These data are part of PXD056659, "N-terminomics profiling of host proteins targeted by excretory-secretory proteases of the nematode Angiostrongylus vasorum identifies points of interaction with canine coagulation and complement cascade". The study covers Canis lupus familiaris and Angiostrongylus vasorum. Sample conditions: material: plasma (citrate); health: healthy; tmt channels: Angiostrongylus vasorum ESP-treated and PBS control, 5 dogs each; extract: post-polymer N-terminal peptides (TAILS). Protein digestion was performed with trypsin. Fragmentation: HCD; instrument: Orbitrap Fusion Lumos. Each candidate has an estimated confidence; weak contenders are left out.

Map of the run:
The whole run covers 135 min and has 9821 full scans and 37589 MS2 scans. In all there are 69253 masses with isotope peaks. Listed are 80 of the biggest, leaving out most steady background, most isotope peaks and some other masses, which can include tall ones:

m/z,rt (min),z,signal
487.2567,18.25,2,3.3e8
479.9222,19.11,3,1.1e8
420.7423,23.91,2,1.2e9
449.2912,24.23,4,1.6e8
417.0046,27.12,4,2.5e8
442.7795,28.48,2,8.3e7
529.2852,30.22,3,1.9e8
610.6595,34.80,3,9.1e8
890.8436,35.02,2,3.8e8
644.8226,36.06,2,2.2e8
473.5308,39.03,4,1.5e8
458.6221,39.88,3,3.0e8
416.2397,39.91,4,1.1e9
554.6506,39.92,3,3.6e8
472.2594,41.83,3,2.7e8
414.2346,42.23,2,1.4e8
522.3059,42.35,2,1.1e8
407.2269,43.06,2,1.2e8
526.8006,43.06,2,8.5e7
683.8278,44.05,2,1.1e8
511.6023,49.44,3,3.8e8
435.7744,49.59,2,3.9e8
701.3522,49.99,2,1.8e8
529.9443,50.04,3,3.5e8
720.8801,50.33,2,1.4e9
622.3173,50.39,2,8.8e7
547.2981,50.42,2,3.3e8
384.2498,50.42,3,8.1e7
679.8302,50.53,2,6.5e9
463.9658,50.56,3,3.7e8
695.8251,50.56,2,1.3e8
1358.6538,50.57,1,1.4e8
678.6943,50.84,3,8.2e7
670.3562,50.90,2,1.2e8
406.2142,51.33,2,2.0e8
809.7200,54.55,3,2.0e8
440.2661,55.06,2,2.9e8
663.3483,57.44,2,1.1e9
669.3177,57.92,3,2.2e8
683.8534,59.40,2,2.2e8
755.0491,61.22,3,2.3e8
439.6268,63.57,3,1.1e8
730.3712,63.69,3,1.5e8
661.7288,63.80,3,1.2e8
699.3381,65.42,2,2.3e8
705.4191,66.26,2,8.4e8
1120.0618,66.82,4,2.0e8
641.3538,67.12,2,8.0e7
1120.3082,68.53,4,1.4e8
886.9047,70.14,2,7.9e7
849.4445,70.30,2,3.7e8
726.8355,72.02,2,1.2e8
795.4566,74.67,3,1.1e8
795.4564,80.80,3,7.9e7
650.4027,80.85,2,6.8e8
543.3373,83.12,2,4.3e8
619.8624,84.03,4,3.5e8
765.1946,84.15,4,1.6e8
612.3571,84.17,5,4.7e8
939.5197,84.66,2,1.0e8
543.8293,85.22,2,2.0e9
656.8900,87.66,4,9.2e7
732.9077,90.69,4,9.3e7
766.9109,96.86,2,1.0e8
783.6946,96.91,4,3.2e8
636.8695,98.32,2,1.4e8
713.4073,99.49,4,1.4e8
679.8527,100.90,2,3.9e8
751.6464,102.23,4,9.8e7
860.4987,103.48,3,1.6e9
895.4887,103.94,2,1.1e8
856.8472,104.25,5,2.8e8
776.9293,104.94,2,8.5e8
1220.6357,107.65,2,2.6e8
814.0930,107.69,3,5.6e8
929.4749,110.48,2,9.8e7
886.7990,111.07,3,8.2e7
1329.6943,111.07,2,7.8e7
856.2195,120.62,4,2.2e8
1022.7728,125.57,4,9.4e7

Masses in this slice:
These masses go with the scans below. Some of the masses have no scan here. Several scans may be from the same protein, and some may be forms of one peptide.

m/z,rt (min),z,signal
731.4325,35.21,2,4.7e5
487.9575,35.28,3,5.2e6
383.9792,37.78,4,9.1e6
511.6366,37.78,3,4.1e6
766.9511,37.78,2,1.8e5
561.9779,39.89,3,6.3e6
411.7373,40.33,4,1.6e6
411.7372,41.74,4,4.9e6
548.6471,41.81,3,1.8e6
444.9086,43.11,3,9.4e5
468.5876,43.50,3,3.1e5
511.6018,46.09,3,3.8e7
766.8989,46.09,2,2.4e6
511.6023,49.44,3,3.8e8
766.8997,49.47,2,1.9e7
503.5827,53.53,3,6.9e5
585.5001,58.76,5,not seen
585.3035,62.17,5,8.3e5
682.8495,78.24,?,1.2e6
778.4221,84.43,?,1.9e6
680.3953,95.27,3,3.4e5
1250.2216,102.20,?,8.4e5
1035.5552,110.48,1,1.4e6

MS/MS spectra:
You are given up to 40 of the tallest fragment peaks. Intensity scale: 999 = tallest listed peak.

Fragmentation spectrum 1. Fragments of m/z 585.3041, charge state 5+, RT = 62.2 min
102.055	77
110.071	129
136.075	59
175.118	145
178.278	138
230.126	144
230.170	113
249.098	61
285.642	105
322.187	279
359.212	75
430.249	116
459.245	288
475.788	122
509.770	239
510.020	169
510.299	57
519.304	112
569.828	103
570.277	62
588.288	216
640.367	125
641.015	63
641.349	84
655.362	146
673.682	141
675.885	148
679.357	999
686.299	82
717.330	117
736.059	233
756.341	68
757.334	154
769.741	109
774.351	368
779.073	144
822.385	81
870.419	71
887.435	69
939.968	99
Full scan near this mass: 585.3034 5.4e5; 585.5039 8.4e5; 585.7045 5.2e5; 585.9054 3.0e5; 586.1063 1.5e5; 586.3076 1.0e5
Candidates, best first:
1. [+229.1629]-EAYK[+229.1629]SEIAHRYNDLGEEHFR, probability 99%
Fragment matches:
102.055	77	imm(E)
110.071	129	imm(H)
136.075	59	imm(Y)
175.118	145	y1
178.278	138	unknown
230.126	144	y3++
230.170	113	whole tag
249.098	61	unknown
285.642	105	y4-H2O++
322.187	279	y2
359.212	75	b1
430.249	116	b2
459.245	288	y3
475.788	122	b4++
509.770	239	unknown
510.020	169	unknown
510.299	57	b5-H2O++
519.304	112	b5++
569.828	103	unknown
570.277	62	y4-H2O
588.288	216	y4
640.367	125	b7++
641.015	63	b12+++
641.349	84	b12+++ isotope
655.362	146	unknown
673.682	141	unknown
675.885	148	b8++
679.357	999	b13+++
686.299	82	unknown
717.330	117	y5
736.059	233	b15+++
756.341	68	y6-H2O
757.334	154	unknown
769.741	109	unknown
774.351	368	y6
779.073	144	b16+++
822.385	81	y13++
870.419	71	unknown
887.435	69	y7
939.968	99	unknown

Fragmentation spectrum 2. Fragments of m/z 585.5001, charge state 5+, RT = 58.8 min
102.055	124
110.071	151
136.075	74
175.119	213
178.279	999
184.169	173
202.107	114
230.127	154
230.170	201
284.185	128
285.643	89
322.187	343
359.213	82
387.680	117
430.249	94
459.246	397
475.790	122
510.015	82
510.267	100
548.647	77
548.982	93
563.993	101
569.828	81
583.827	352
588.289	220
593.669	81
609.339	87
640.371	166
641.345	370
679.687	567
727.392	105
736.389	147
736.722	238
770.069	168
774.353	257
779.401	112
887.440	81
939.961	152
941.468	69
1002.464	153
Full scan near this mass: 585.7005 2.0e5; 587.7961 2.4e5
Against scan 1, this peptide measures about 0.98 Da heavier. The peaks in common include scan 1's b7++, y1, y2, y3, y3++, y4, y6 and y7. Shifted by that mass, divided by the ion's charge: scan 1's b12+++ to 641.35, b13+++ to 679.69, b15+++ to 736.39, b16+++ to 779.40.
Candidates, best first:
1. [+229.1629]-EAYK[+229.1629]SEIAHRYN[+0.9840]DLGEEHFR, probability 90%
Fragment matches:
102.055	124	imm(E)
110.071	151	imm(H)
136.075	74	imm(Y)
175.119	213	y1
178.279	999	unknown
184.169	173	unknown
202.107	114	unknown
230.127	154	y3++
230.170	201	whole tag
284.185	128	unknown
285.643	89	y4-H2O++
322.187	343	y2
359.213	82	b1
387.680	117	y6++
430.249	94	b2
459.246	397	y3
475.790	122	b4++
510.015	82	unknown
510.267	100	unknown
548.647	77	b10+++
548.982	93	b10+++ isotope
563.993	101	unknown
569.828	81	unknown
583.827	352	b6++
588.289	220	y4
593.669	81	unknown
609.339	87	unknown
640.371	166	b7++
641.345	370	b12+++
679.687	567	b13+++
727.392	105	unknown
736.389	147	b15+++
736.722	238	b15+++ isotope
770.069	168	unknown
774.353	257	y6
779.401	112	b16+++
887.440	81	y7
939.961	152	unknown
941.468	69	unknown
1002.464	153	y8

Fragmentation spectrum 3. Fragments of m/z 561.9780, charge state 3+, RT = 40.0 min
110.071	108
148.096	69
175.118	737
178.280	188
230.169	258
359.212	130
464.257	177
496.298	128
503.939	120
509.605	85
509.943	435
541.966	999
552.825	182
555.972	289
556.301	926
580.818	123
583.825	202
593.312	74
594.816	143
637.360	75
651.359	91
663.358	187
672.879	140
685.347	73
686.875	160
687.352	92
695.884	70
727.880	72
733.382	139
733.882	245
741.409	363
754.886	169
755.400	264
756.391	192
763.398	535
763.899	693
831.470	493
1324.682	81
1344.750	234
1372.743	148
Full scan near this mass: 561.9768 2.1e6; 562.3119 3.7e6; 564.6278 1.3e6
Candidates, best first:
1. [+229.1629]-EAYK[+229.1629]SEIAHR and a sodium ion in place of a proton (+21.982 Da), position not fixed by the fragments, probability 90%
Fragment matches:
110.071	108	imm(H)
148.096	69	unknown
175.118	737	y1
178.280	188	unknown
230.169	258	whole tag
359.212	130	b1
464.257	177	unknown
496.298	128	y4
503.939	120	unknown
509.605	85	unknown
509.943	435	unknown
541.966	999	unknown
552.825	182	unknown
555.972	289	prec-H2O+++
556.301	926	prec-NH3+++
580.818	123	unknown
583.825	202	unknown
593.312	74	b3
594.816	143	b6++
637.360	75	unknown
651.359	91	b7++
663.358	187	y9++
672.879	140	unknown
685.347	73	unknown
686.875	160	b8++
687.352	92	unknown
695.884	70	unknown
727.880	72	unknown
733.382	139	unknown
733.882	245	unknown
741.409	363	unknown
754.886	169	unknown
755.400	264	b9++
756.391	192	unknown
763.398	535	unknown
763.899	693	unknown
831.470	493	unknown
1324.682	81	unknown
1344.750	234	a8
1372.743	148	b8

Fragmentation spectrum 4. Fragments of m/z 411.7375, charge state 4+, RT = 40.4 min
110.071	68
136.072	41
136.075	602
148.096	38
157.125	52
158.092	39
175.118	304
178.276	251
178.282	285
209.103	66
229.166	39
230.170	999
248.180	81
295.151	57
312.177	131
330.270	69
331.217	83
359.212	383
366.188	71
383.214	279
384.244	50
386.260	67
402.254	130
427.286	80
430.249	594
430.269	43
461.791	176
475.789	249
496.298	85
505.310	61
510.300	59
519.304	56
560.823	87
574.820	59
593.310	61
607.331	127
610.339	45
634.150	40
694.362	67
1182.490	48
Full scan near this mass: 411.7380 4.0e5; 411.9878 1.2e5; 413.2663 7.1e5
Compared with scan 3, this peptide measures about 39.99 Da lighter. Recurring here: scan 3's b1, b3, y1 and y4. Moved by the same mass, divided by the ion's charge: that scan's b6++ to 574.82.
Candidates, best first:
1. [+229.1629]-EAYK[+229.1629]SE[-18.0106]IAHR, probability 55%
2. [+229.1629]-EAYK[+229.1629]S[-18.0106]EIAHR, probability 35%
Fragment matches (best match):
110.071	68	imm(H)
136.072	41	unknown
136.075	602	imm(Y)
148.096	38	unknown
157.125	52	unknown
158.092	39	y1-NH3
175.118	304	y1
178.276	251	unknown
178.282	285	unknown
209.103	66	internal AH
229.166	39	unknown
230.170	999	whole tag
248.180	81	unknown
295.151	57	y2-NH3
312.177	131	y2
330.270	69	unknown
331.217	83	a1
359.212	383	b1
366.188	71	y3-NH3
383.214	279	y3
384.244	50	unknown
386.260	67	unknown
402.254	130	a2
427.286	80	unknown
430.249	594	b2
430.269	43	unknown
461.791	176	unknown
475.789	249	b4++
496.298	85	y4
505.310	61	unknown
510.300	59	b5-H2O++
519.304	56	b5++
560.823	87	unknown
574.820	59	b6++
593.310	61	b3
607.331	127	y5
610.339	45	unknown
634.150	40	unknown
694.362	67	y6
1182.490	48	unknown

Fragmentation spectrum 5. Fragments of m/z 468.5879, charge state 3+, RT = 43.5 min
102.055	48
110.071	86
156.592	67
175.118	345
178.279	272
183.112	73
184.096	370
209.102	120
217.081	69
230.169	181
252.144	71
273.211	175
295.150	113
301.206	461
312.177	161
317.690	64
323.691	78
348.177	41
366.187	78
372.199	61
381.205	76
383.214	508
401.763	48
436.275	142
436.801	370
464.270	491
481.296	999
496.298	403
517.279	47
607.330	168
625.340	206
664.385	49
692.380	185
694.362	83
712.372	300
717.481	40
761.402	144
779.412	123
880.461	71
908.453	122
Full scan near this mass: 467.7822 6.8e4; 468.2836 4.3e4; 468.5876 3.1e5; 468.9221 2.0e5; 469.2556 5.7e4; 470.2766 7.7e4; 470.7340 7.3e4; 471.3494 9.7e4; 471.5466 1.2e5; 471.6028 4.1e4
Candidates, best first:
1. [+229.1629]-AYK[+100.0160]SEIAHR, probability 90%
Fragment matches:
102.055	48	imm(E)
110.071	86	imm(H)
156.592	67	y2++
175.118	345	y1
178.279	272	unknown
183.112	73	unknown
184.096	370	unknown
209.102	120	internal AH
217.081	69	internal SE
230.169	181	whole tag
252.144	71	unknown
273.211	175	a1
295.150	113	y2-NH3
301.206	461	b1
312.177	161	y2
317.690	64	unknown
323.691	78	unknown
348.177	41	y6-NH3++
366.187	78	y3-NH3
372.199	61	unknown
381.205	76	b4-H2O++
383.214	508	y3
401.763	48	unknown
436.275	142	a2
436.801	370	unknown
464.270	491	b2
481.296	999	unknown
496.298	403	y4
517.279	47	unknown
607.330	168	y5-H2O
625.340	206	y5
664.385	49	a3
692.380	185	b3
694.362	83	y6-H2O
712.372	300	y6
717.481	40	unknown
761.402	144	b4-H2O
779.412	123	b4
880.461	71	a5
908.453	122	b5

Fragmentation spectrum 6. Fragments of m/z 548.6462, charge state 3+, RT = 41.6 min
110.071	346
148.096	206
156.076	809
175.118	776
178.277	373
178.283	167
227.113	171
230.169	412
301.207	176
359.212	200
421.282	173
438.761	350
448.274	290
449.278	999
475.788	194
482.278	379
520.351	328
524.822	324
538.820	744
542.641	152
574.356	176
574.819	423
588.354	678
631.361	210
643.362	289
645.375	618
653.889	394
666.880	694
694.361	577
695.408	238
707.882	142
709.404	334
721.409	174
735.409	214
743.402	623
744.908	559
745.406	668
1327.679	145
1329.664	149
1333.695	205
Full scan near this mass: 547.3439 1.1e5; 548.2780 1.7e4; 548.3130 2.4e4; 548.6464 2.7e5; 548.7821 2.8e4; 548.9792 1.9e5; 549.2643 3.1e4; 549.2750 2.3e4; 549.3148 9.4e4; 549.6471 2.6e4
Against scan 3, the neutral mass is about 40.00 Da lighter. Recurring here: scan 3's b1 and y1. Moved by the same mass, divided by the ion's charge: that scan's b6++ to 574.82, b7++ to 631.36, b8++ to 666.88, b9++ to 735.41, y9++ to 643.36.
Candidates, best first:
1. [+229.1629]-EAYK[+229.1629]S[-18.0106]EIAHR, probability 65%
2. [+229.1629]-EAYK[+229.1629]SE[-18.0106]IAHR, probability 25%
Fragment matches (best match):
110.071	346	imm(H)
148.096	206	unknown
156.076	809	unknown
175.118	776	y1
178.277	373	unknown
178.283	167	unknown
227.113	171	unknown
230.169	412	whole tag
301.207	176	unknown
359.212	200	b1
421.282	173	unknown
438.761	350	unknown
448.274	290	unknown
449.278	999	unknown
475.788	194	b4++
482.278	379	unknown
520.351	328	unknown
524.822	324	unknown
538.820	744	unknown
542.641	152	prec-H2O+++
574.356	176	unknown
574.819	423	b6++
588.354	678	unknown
631.361	210	b7++
643.362	289	y9++
645.375	618	unknown
653.889	394	unknown
666.880	694	b8++
694.361	577	y6
695.408	238	unknown
707.882	142	unknown
709.404	334	unknown
721.409	174	unknown
735.409	214	b9++
743.402	623	unknown
744.908	559	unknown
745.406	668	unknown
1327.679	145	unknown
1329.664	149	unknown
1333.695	205	unknown

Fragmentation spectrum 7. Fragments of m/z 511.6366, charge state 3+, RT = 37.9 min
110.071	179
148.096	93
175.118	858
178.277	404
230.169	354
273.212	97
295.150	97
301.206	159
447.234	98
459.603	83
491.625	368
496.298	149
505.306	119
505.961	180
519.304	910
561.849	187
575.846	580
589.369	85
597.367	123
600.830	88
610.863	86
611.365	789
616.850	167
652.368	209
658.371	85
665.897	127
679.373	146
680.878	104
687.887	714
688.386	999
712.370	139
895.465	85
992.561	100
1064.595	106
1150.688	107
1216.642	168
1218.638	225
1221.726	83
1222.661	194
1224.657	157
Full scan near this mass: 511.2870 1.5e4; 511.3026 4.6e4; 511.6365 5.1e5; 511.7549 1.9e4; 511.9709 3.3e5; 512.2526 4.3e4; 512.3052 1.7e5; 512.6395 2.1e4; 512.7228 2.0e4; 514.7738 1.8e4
Relative to scan 5, the neutral mass is about 129.15 Da heavier. Recurring here: scan 5's b1, y1, y4 and y6.
Candidates, best first:
1. [+229.1629]-AYK[+229.1629]SEIAHR, probability 99%
Fragment matches:
110.071	179	imm(H)
148.096	93	unknown
175.118	858	y1
178.277	404	unknown
230.169	354	whole tag
273.212	97	a1
295.150	97	y2-NH3
301.206	159	b1
447.234	98	unknown
459.603	83	unknown
491.625	368	unknown
496.298	149	y4
505.306	119	unknown
505.961	180	prec-NH3+++
519.304	910	b5++
561.849	187	unknown
575.846	580	b6++
589.369	85	unknown
597.367	123	unknown
600.830	88	unknown
610.863	86	unknown
611.365	789	b7++
616.850	167	y8++
652.368	209	unknown
658.371	85	unknown
665.897	127	unknown
679.373	146	unknown
680.878	104	unknown
687.887	714	unknown
688.386	999	unknown
712.370	139	y6
895.465	85	unknown
992.561	100	unknown
1064.595	106	unknown
1150.688	107	b6
1216.642	168	unknown
1218.638	225	unknown
1221.726	83	b7
1222.661	194	unknown
1224.657	157	unknown

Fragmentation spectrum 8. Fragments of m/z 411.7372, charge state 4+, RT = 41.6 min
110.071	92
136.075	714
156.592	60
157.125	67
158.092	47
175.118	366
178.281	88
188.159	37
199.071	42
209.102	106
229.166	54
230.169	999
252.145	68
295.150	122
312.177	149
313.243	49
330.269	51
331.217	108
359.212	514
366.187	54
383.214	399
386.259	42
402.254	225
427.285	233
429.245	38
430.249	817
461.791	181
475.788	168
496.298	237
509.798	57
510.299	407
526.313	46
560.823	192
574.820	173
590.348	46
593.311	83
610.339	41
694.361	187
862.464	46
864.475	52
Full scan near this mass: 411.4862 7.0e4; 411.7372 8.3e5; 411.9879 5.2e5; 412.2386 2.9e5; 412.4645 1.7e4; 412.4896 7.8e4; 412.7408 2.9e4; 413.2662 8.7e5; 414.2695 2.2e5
Relative to scan 3, the neutral mass is about 39.99 Da lighter. The peaks in common include that scan's b1, b3, y1 and y4. Shifted by that mass, divided by the ion's charge: that scan's b6++ to 574.82.
Candidates, best first:
1. [+229.1629]-EAYK[+229.1629]S[-18.0106]EIAHR, probability 75%
2. [+229.1629]-EAYK[+229.1629]SE[-18.0106]IAHR, probability 15%
Fragment matches (best match):
110.071	92	imm(H)
136.075	714	imm(Y)
156.592	60	y2++
157.125	67	unknown
158.092	47	y1-NH3
175.118	366	y1
178.281	88	unknown
188.159	37	unknown
199.071	42	internal S[-18.0106]E
209.102	106	internal AH
229.166	54	unknown
230.169	999	whole tag
252.145	68	unknown
295.150	122	y2-NH3
312.177	149	y2
313.243	49	unknown
330.269	51	unknown
331.217	108	a1
359.212	514	b1
366.187	54	y3-NH3
383.214	399	y3
386.259	42	unknown
402.254	225	a2
427.285	233	internal K[+229.1629]S[-18.0106]
429.245	38	y9+++
430.249	817	b2
461.791	181	unknown
475.788	168	b4++
496.298	237	y4
509.798	57	unknown
510.299	407	b5++
526.313	46	y7++
560.823	192	unknown
574.820	173	b6++
590.348	46	internal YK[+229.1629]S[-18.0106]
593.311	83	b3
610.339	41	unknown
694.361	187	y6
862.464	46	unknown
864.475	52	unknown

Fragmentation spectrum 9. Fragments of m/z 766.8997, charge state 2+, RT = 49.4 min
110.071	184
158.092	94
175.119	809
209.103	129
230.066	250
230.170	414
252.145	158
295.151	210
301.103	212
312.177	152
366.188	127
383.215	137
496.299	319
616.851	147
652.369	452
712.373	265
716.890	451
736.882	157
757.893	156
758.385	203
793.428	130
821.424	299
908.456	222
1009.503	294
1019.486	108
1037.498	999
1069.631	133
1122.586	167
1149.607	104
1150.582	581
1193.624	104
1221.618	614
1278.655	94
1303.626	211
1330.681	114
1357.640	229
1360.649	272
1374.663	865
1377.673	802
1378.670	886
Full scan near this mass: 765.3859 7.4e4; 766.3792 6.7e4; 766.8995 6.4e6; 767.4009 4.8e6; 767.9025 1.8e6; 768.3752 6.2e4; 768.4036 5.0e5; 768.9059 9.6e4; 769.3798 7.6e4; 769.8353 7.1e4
Compared with scan 5, the neutral mass is about 129.04 Da heavier. Recurring here: that scan's y1, y2, y3, y4 and y6. Shifted by that mass: scan 5's b3 to 821.42 (b4 here), b4 to 908.46 (b5 here), b5 to 1037.50 (b6 here).
Candidates, best first:
1. [+229.1629]-EAYK[+100.0160]SEIAHR, probability 90%
Fragment matches:
110.071	184	imm(H)
158.092	94	y1-NH3
175.119	809	y1
209.103	129	internal AH
230.066	250	unknown
230.170	414	whole tag
252.145	158	unknown
295.151	210	y2-NH3
301.103	212	unknown
312.177	152	y2
366.188	127	y3-NH3
383.215	137	y3
496.299	319	y4
616.851	147	unknown
652.369	452	unknown
712.373	265	y6
716.890	451	unknown
736.882	157	unknown
757.893	156	prec-H2O++
758.385	203	prec-NH3++
793.428	130	a4
821.424	299	b4
908.456	222	b5
1009.503	294	a6
1019.486	108	b6-H2O
1037.498	999	b6
1069.631	133	unknown
1122.586	167	a7
1149.607	104	unknown
1150.582	581	b7
1193.624	104	a8
1221.618	614	b8
1278.655	94	unknown
1303.626	211	unknown
1330.681	114	unknown
1357.640	229	unknown
1360.649	272	unknown
1374.663	865	unknown
1377.673	802	unknown
1378.670	886	unknown

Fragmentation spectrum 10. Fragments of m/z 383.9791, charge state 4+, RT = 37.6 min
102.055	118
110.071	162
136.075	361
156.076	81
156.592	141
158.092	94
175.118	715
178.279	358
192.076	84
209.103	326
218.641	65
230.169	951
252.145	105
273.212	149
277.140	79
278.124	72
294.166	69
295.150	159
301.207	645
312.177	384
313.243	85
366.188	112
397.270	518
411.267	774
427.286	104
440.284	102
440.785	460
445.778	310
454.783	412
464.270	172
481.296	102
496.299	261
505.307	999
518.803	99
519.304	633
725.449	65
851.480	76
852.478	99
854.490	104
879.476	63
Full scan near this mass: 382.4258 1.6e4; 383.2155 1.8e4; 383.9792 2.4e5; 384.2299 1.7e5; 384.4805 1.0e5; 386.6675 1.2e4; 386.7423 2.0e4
Same neutral mass as scan 7, at another charge and at about the same time. Recurring here: that scan's b1, b5++, y1 and y4.
Candidates, best first:
1. [+229.1629]-AYK[+229.1629]SEIAHR, probability 99%
Fragment matches:
102.055	118	imm(E)
110.071	162	imm(H)
136.075	361	imm(Y)
156.076	81	unknown
156.592	141	y2++
158.092	94	y1-NH3
175.118	715	y1
178.279	358	unknown
192.076	84	unknown
209.103	326	internal AH
218.641	65	unknown
230.169	951	whole tag
252.145	105	unknown
273.212	149	a1
277.140	79	unknown
278.124	72	unknown
294.166	69	y2-H2O
295.150	159	y2-NH3
301.207	645	b1
312.177	384	y2
313.243	85	unknown
366.188	112	y3-NH3
397.270	518	unknown
411.267	774	b3++
427.286	104	unknown
440.284	102	unknown
440.785	460	unknown
445.778	310	b4-H2O++
454.783	412	b4++
464.270	172	b2
481.296	102	unknown
496.299	261	y4
505.307	999	unknown
518.803	99	unknown
519.304	633	b5++
725.449	65	unknown
851.480	76	unknown
852.478	99	unknown
854.490	104	unknown
879.476	63	unknown

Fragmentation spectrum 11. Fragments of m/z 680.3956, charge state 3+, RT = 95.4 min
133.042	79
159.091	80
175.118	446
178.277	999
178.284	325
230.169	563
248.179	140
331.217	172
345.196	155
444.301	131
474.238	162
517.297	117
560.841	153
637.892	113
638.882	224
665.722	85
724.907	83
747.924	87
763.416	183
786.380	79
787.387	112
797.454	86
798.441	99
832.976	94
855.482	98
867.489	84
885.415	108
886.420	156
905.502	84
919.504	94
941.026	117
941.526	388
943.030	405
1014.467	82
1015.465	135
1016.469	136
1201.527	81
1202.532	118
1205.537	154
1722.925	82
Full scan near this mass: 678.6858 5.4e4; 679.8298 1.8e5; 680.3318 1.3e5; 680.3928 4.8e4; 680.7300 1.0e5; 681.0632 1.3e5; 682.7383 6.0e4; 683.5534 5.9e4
Candidates, best first:
1. [+229.1629]-TLFGDK[+229.1629]LC[+57.0215]TVASLR, probability 99%
Fragment matches:
133.042	79	imm(C(cam))
159.091	80	unknown
175.118	446	y1
178.277	999	unknown
178.284	325	unknown
230.169	563	whole tag
248.179	140	unknown
331.217	172	b1
345.196	155	unknown
444.301	131	b2
474.238	162	internal LC[+57.0215]TV
517.297	117	unknown
560.841	153	b6++
637.892	113	unknown
638.882	224	y9++
665.722	85	unknown
724.907	83	y11++
747.924	87	b9++
763.416	183	b5
786.380	79	unknown
787.387	112	unknown
797.454	86	b10++
798.441	99	y12++
832.976	94	b11++
855.482	98	unknown
867.489	84	b12-H2O++
885.415	108	unknown
886.420	156	unknown
905.502	84	unknown
919.504	94	y8
941.026	117	unknown
941.526	388	unknown
943.030	405	unknown
1014.467	82	unknown
1015.465	135	unknown
1016.469	136	unknown
1201.527	81	unknown
1202.532	118	unknown
1205.537	154	unknown
1722.925	82	unknown

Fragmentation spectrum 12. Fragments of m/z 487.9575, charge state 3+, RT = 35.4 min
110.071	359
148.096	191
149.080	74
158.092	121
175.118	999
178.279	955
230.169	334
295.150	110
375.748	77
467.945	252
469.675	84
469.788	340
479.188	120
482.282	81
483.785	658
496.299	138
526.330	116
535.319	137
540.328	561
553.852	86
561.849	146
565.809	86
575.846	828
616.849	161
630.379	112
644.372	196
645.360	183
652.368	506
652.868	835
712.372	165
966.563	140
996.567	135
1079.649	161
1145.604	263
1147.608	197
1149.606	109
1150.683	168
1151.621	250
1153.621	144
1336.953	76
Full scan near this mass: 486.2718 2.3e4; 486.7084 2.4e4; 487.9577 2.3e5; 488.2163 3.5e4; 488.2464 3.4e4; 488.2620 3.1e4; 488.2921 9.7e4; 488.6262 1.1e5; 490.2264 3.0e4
Compared with scan 10, this peptide measures about 71.04 Da lighter. The peaks in common include that scan's y1 and y4. Moved by the same mass, divided by the ion's charge: scan 10's b3++ to 375.75 (b2++ here), b5++ to 483.79 (b4++ here).
Candidates, best first:
1. [+229.1629]-YK[+229.1629]SEIAHR, probability 99%
Fragment matches:
110.071	359	imm(H)
148.096	191	unknown
149.080	74	unknown
158.092	121	y1-NH3
175.118	999	y1
178.279	955	unknown
230.169	334	whole tag
295.150	110	y2-NH3
375.748	77	b2++
467.945	252	unknown
469.675	84	unknown
469.788	340	unknown
479.188	120	unknown
482.282	81	prec-NH3+++
483.785	658	b4++
496.299	138	y4
526.330	116	unknown
535.319	137	y7++
540.328	561	b5++
553.852	86	unknown
561.849	146	unknown
565.809	86	unknown
575.846	828	b6++
616.849	161	unknown
630.379	112	unknown
644.372	196	b7++
645.360	183	unknown
652.368	506	unknown
652.868	835	unknown
712.372	165	y6
966.563	140	b4
996.567	135	unknown
1079.649	161	b5
1145.604	263	unknown
1147.608	197	unknown
1149.606	109	unknown
1150.683	168	b6
1151.621	250	unknown
1153.621	144	unknown
1336.953	76	unknown

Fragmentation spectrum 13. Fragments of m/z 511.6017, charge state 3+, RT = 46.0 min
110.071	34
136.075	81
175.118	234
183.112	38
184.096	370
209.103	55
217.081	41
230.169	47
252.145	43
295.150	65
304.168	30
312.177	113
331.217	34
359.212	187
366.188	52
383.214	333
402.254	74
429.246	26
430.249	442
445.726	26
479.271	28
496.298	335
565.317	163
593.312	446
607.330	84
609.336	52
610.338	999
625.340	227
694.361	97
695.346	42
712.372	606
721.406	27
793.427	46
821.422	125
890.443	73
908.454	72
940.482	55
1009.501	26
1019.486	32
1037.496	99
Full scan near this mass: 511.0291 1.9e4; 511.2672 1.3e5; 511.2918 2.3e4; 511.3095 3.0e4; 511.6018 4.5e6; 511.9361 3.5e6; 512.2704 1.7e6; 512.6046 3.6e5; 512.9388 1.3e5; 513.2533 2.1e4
The same neutral mass as scan 9, at another charge, but 3 min earlier. Shared peaks include that scan's b4, b5, b6, y1, y2, y3, y4 and y6.
Candidates, best first:
1. [+229.1629]-EAYK[+100.0160]SEIAHR, probability 90%
Fragment matches:
110.071	34	imm(H)
136.075	81	imm(Y)
175.118	234	y1
183.112	38	unknown
184.096	370	unknown
209.103	55	internal AH
217.081	41	internal SE
230.169	47	whole tag
252.145	43	unknown
295.150	65	y2-NH3
304.168	30	y5-H2O++
312.177	113	y2
331.217	34	a1
359.212	187	b1
366.188	52	y3-NH3
383.214	333	y3
402.254	74	a2
429.246	26	unknown
430.249	442	b2
445.726	26	b5-H2O++
479.271	28	y4-NH3
496.298	335	y4
565.317	163	a3
593.312	446	b3
607.330	84	y5-H2O
609.336	52	unknown
610.338	999	unknown
625.340	227	y5
694.361	97	y6-H2O
695.346	42	y6-NH3
712.372	606	y6
721.406	27	unknown
793.427	46	a4
821.422	125	b4
890.443	73	b5-H2O
908.454	72	b5
940.482	55	y7
1009.501	26	a6
1019.486	32	b6-H2O
1037.496	99	b6

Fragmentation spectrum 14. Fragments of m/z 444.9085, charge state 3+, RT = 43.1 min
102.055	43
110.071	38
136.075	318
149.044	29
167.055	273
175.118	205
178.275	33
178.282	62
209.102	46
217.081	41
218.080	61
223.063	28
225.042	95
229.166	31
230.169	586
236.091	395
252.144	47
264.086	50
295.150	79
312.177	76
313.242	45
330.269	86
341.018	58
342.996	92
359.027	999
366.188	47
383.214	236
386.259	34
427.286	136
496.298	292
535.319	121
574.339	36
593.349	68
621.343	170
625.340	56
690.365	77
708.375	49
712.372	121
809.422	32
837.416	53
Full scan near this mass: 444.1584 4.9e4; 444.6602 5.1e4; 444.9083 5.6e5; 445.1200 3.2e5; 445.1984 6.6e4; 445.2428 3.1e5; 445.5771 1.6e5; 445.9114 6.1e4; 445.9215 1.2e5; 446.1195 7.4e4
Against scan 5, this peptide measures about 71.04 Da lighter. Recurring here: scan 5's y1, y2, y3, y4, y5 and y6. Shifted by that mass: scan 5's b3 to 621.34 (b2 here), b4 to 708.38 (b3 here), b5 to 837.42 (b4 here).
Candidates, best first:
1. [+229.1629]-YK[+100.0160]SEIAHR, probability 90%
Fragment matches:
102.055	43	imm(E)
110.071	38	imm(H)
136.075	318	imm(Y)
149.044	29	unknown
167.055	273	unknown
175.118	205	y1
178.275	33	unknown
178.282	62	unknown
209.102	46	unknown
217.081	41	unknown
218.080	61	unknown
223.063	28	unknown
225.042	95	unknown
229.166	31	unknown
230.169	586	whole tag
236.091	395	unknown
252.144	47	unknown
264.086	50	unknown
295.150	79	y2-NH3
312.177	76	y2
313.242	45	unknown
330.269	86	unknown
341.018	58	unknown
342.996	92	unknown
359.027	999	unknown
366.188	47	y3-NH3
383.214	236	y3
386.259	34	unknown
427.286	136	unknown
496.298	292	y4
535.319	121	unknown
574.339	36	unknown
593.349	68	a2
621.343	170	b2
625.340	56	y5
690.365	77	b3-H2O
708.375	49	b3
712.372	121	y6
809.422	32	a4
837.416	53	b4

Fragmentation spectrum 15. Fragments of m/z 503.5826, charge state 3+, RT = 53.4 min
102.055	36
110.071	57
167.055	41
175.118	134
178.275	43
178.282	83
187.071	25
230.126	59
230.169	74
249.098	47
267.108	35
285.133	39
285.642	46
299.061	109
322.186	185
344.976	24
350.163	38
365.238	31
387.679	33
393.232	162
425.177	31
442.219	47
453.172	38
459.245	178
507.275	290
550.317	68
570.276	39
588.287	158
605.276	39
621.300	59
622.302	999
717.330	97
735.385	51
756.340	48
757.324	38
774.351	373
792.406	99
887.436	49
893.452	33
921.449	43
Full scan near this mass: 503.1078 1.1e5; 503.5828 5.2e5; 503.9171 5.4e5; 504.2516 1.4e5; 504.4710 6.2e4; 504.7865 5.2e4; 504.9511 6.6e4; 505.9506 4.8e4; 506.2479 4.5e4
Against scan 1, this peptide measures about 1413.76 Da lighter. Recurring here: that scan's y1, y2, y3, y3++, y4, y5, y6 and y7.
Candidates, best first:
1. [+229.1629]-YNDLGEEHFR, probability 99%
Fragment matches:
102.055	36	imm(E)
110.071	57	imm(H)
167.055	41	unknown
175.118	134	y1
178.275	43	unknown
178.282	83	unknown
187.071	25	internal GE
230.126	59	y3++
230.169	74	whole tag
249.098	47	internal EH-H2O
267.108	35	internal EH
285.133	39	internal HF
285.642	46	y4-H2O++
299.061	109	unknown
322.186	185	y2
344.976	24	unknown
350.163	38	y5-H2O++
365.238	31	a1
387.679	33	y6++
393.232	162	b1
425.177	31	unknown
442.219	47	y3-NH3
453.172	38	internal GEEH
459.245	178	y3
507.275	290	b2
550.317	68	unknown
570.276	39	y4-H2O
588.287	158	y4
605.276	39	b3-NH3
621.300	59	unknown
622.302	999	b3
717.330	97	y5
735.385	51	b4
756.340	48	y6-H2O
757.324	38	y6-NH3
774.351	373	y6
792.406	99	b5
887.436	49	y7
893.452	33	a6
921.449	43	b6

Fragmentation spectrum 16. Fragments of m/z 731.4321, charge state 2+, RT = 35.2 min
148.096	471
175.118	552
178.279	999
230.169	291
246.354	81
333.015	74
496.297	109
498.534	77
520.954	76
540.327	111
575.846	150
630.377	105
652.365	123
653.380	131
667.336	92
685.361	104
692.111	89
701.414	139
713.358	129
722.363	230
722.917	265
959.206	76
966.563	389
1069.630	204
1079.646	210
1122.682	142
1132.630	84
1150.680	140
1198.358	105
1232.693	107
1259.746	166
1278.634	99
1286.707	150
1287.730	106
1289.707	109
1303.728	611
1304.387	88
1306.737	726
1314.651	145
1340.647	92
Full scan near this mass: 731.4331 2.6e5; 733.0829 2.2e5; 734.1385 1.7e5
Same neutral mass as scan 12, at another charge and at about the same time. Shared peaks include that scan's b4, b5, b5++, b6, b6++, y1 and y4.
Candidates, best first:
1. [+229.1629]-YK[+229.1629]SEIAHR, probability 95%
Fragment matches:
148.096	471	unknown
175.118	552	y1
178.279	999	unknown
230.169	291	whole tag
246.354	81	unknown
333.015	74	unknown
496.297	109	y4
498.534	77	unknown
520.954	76	unknown
540.327	111	b5++
575.846	150	b6++
630.377	105	unknown
652.365	123	unknown
653.380	131	unknown
667.336	92	unknown
685.361	104	unknown
692.111	89	unknown
701.414	139	unknown
713.358	129	unknown
722.363	230	unknown
722.917	265	prec-NH3++
959.206	76	unknown
966.563	389	b4
1069.630	204	y7
1079.646	210	b5
1122.682	142	a6
1132.630	84	unknown
1150.680	140	b6
1198.358	105	unknown
1232.693	107	unknown
1259.746	166	a7
1278.634	99	unknown
1286.707	150	unknown
1287.730	106	b7
1289.707	109	unknown
1303.728	611	unknown
1304.387	88	unknown
1306.737	726	unknown
1314.651	145	unknown
1340.647	92	unknown

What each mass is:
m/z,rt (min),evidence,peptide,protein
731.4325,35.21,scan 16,[+229.1629]-YK[+229.1629]SEIAHR,ALB
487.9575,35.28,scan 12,[+229.1629]-YK[+229.1629]SEIAHR,ALB
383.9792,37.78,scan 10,[+229.1629]-AYK[+229.1629]SEIAHR,ALB
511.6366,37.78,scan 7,[+229.1629]-AYK[+229.1629]SEIAHR,ALB
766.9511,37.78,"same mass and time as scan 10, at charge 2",[+229.1629]-AYK[+229.1629]SEIAHR,ALB
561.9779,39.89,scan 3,"[+229.1629]-EAYK[+229.1629]SEIAHR and a sodium ion in place of a proton (+21.982 Da), position not fixed by the fragments",ALB
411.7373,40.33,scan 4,[+229.1629]-EAYK[+229.1629]SE[-18.0106]IAHR (site uncertain),ALB
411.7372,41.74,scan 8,[+229.1629]-EAYK[+229.1629]S[-18.0106]EIAHR (site uncertain),ALB
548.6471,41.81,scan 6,[+229.1629]-EAYK[+229.1629]S[-18.0106]EIAHR (site uncertain),ALB
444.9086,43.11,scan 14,[+229.1629]-YK[+100.0160]SEIAHR,ALB
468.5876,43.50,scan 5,[+229.1629]-AYK[+100.0160]SEIAHR,ALB
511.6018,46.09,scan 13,[+229.1629]-EAYK[+100.0160]SEIAHR,ALB
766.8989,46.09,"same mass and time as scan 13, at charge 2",[+229.1629]-EAYK[+100.0160]SEIAHR,ALB
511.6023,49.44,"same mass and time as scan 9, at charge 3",[+229.1629]-EAYK[+100.0160]SEIAHR,ALB
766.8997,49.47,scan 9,[+229.1629]-EAYK[+100.0160]SEIAHR,ALB
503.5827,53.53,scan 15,[+229.1629]-YNDLGEEHFR,ALB
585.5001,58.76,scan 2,[+229.1629]-EAYK[+229.1629]SEIAHRYN[+0.9840]DLGEEHFR,ALB
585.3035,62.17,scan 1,[+229.1629]-EAYK[+229.1629]SEIAHRYNDLGEEHFR,ALB
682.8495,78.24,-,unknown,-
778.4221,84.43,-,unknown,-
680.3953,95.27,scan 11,[+229.1629]-TLFGDK[+229.1629]LC[+57.0215]TVASLR,ALB
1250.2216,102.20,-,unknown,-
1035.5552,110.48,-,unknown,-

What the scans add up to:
- Scans 1, 2, 3, 4, 5, 6, 7, 8, 9, 10, 11, 12, 13, 14, 15 and 16: 6 peptides of Albumin (ALB, P49822, Canis lupus). These scans cover residues 25-44 and 92-105 of its 608 residues.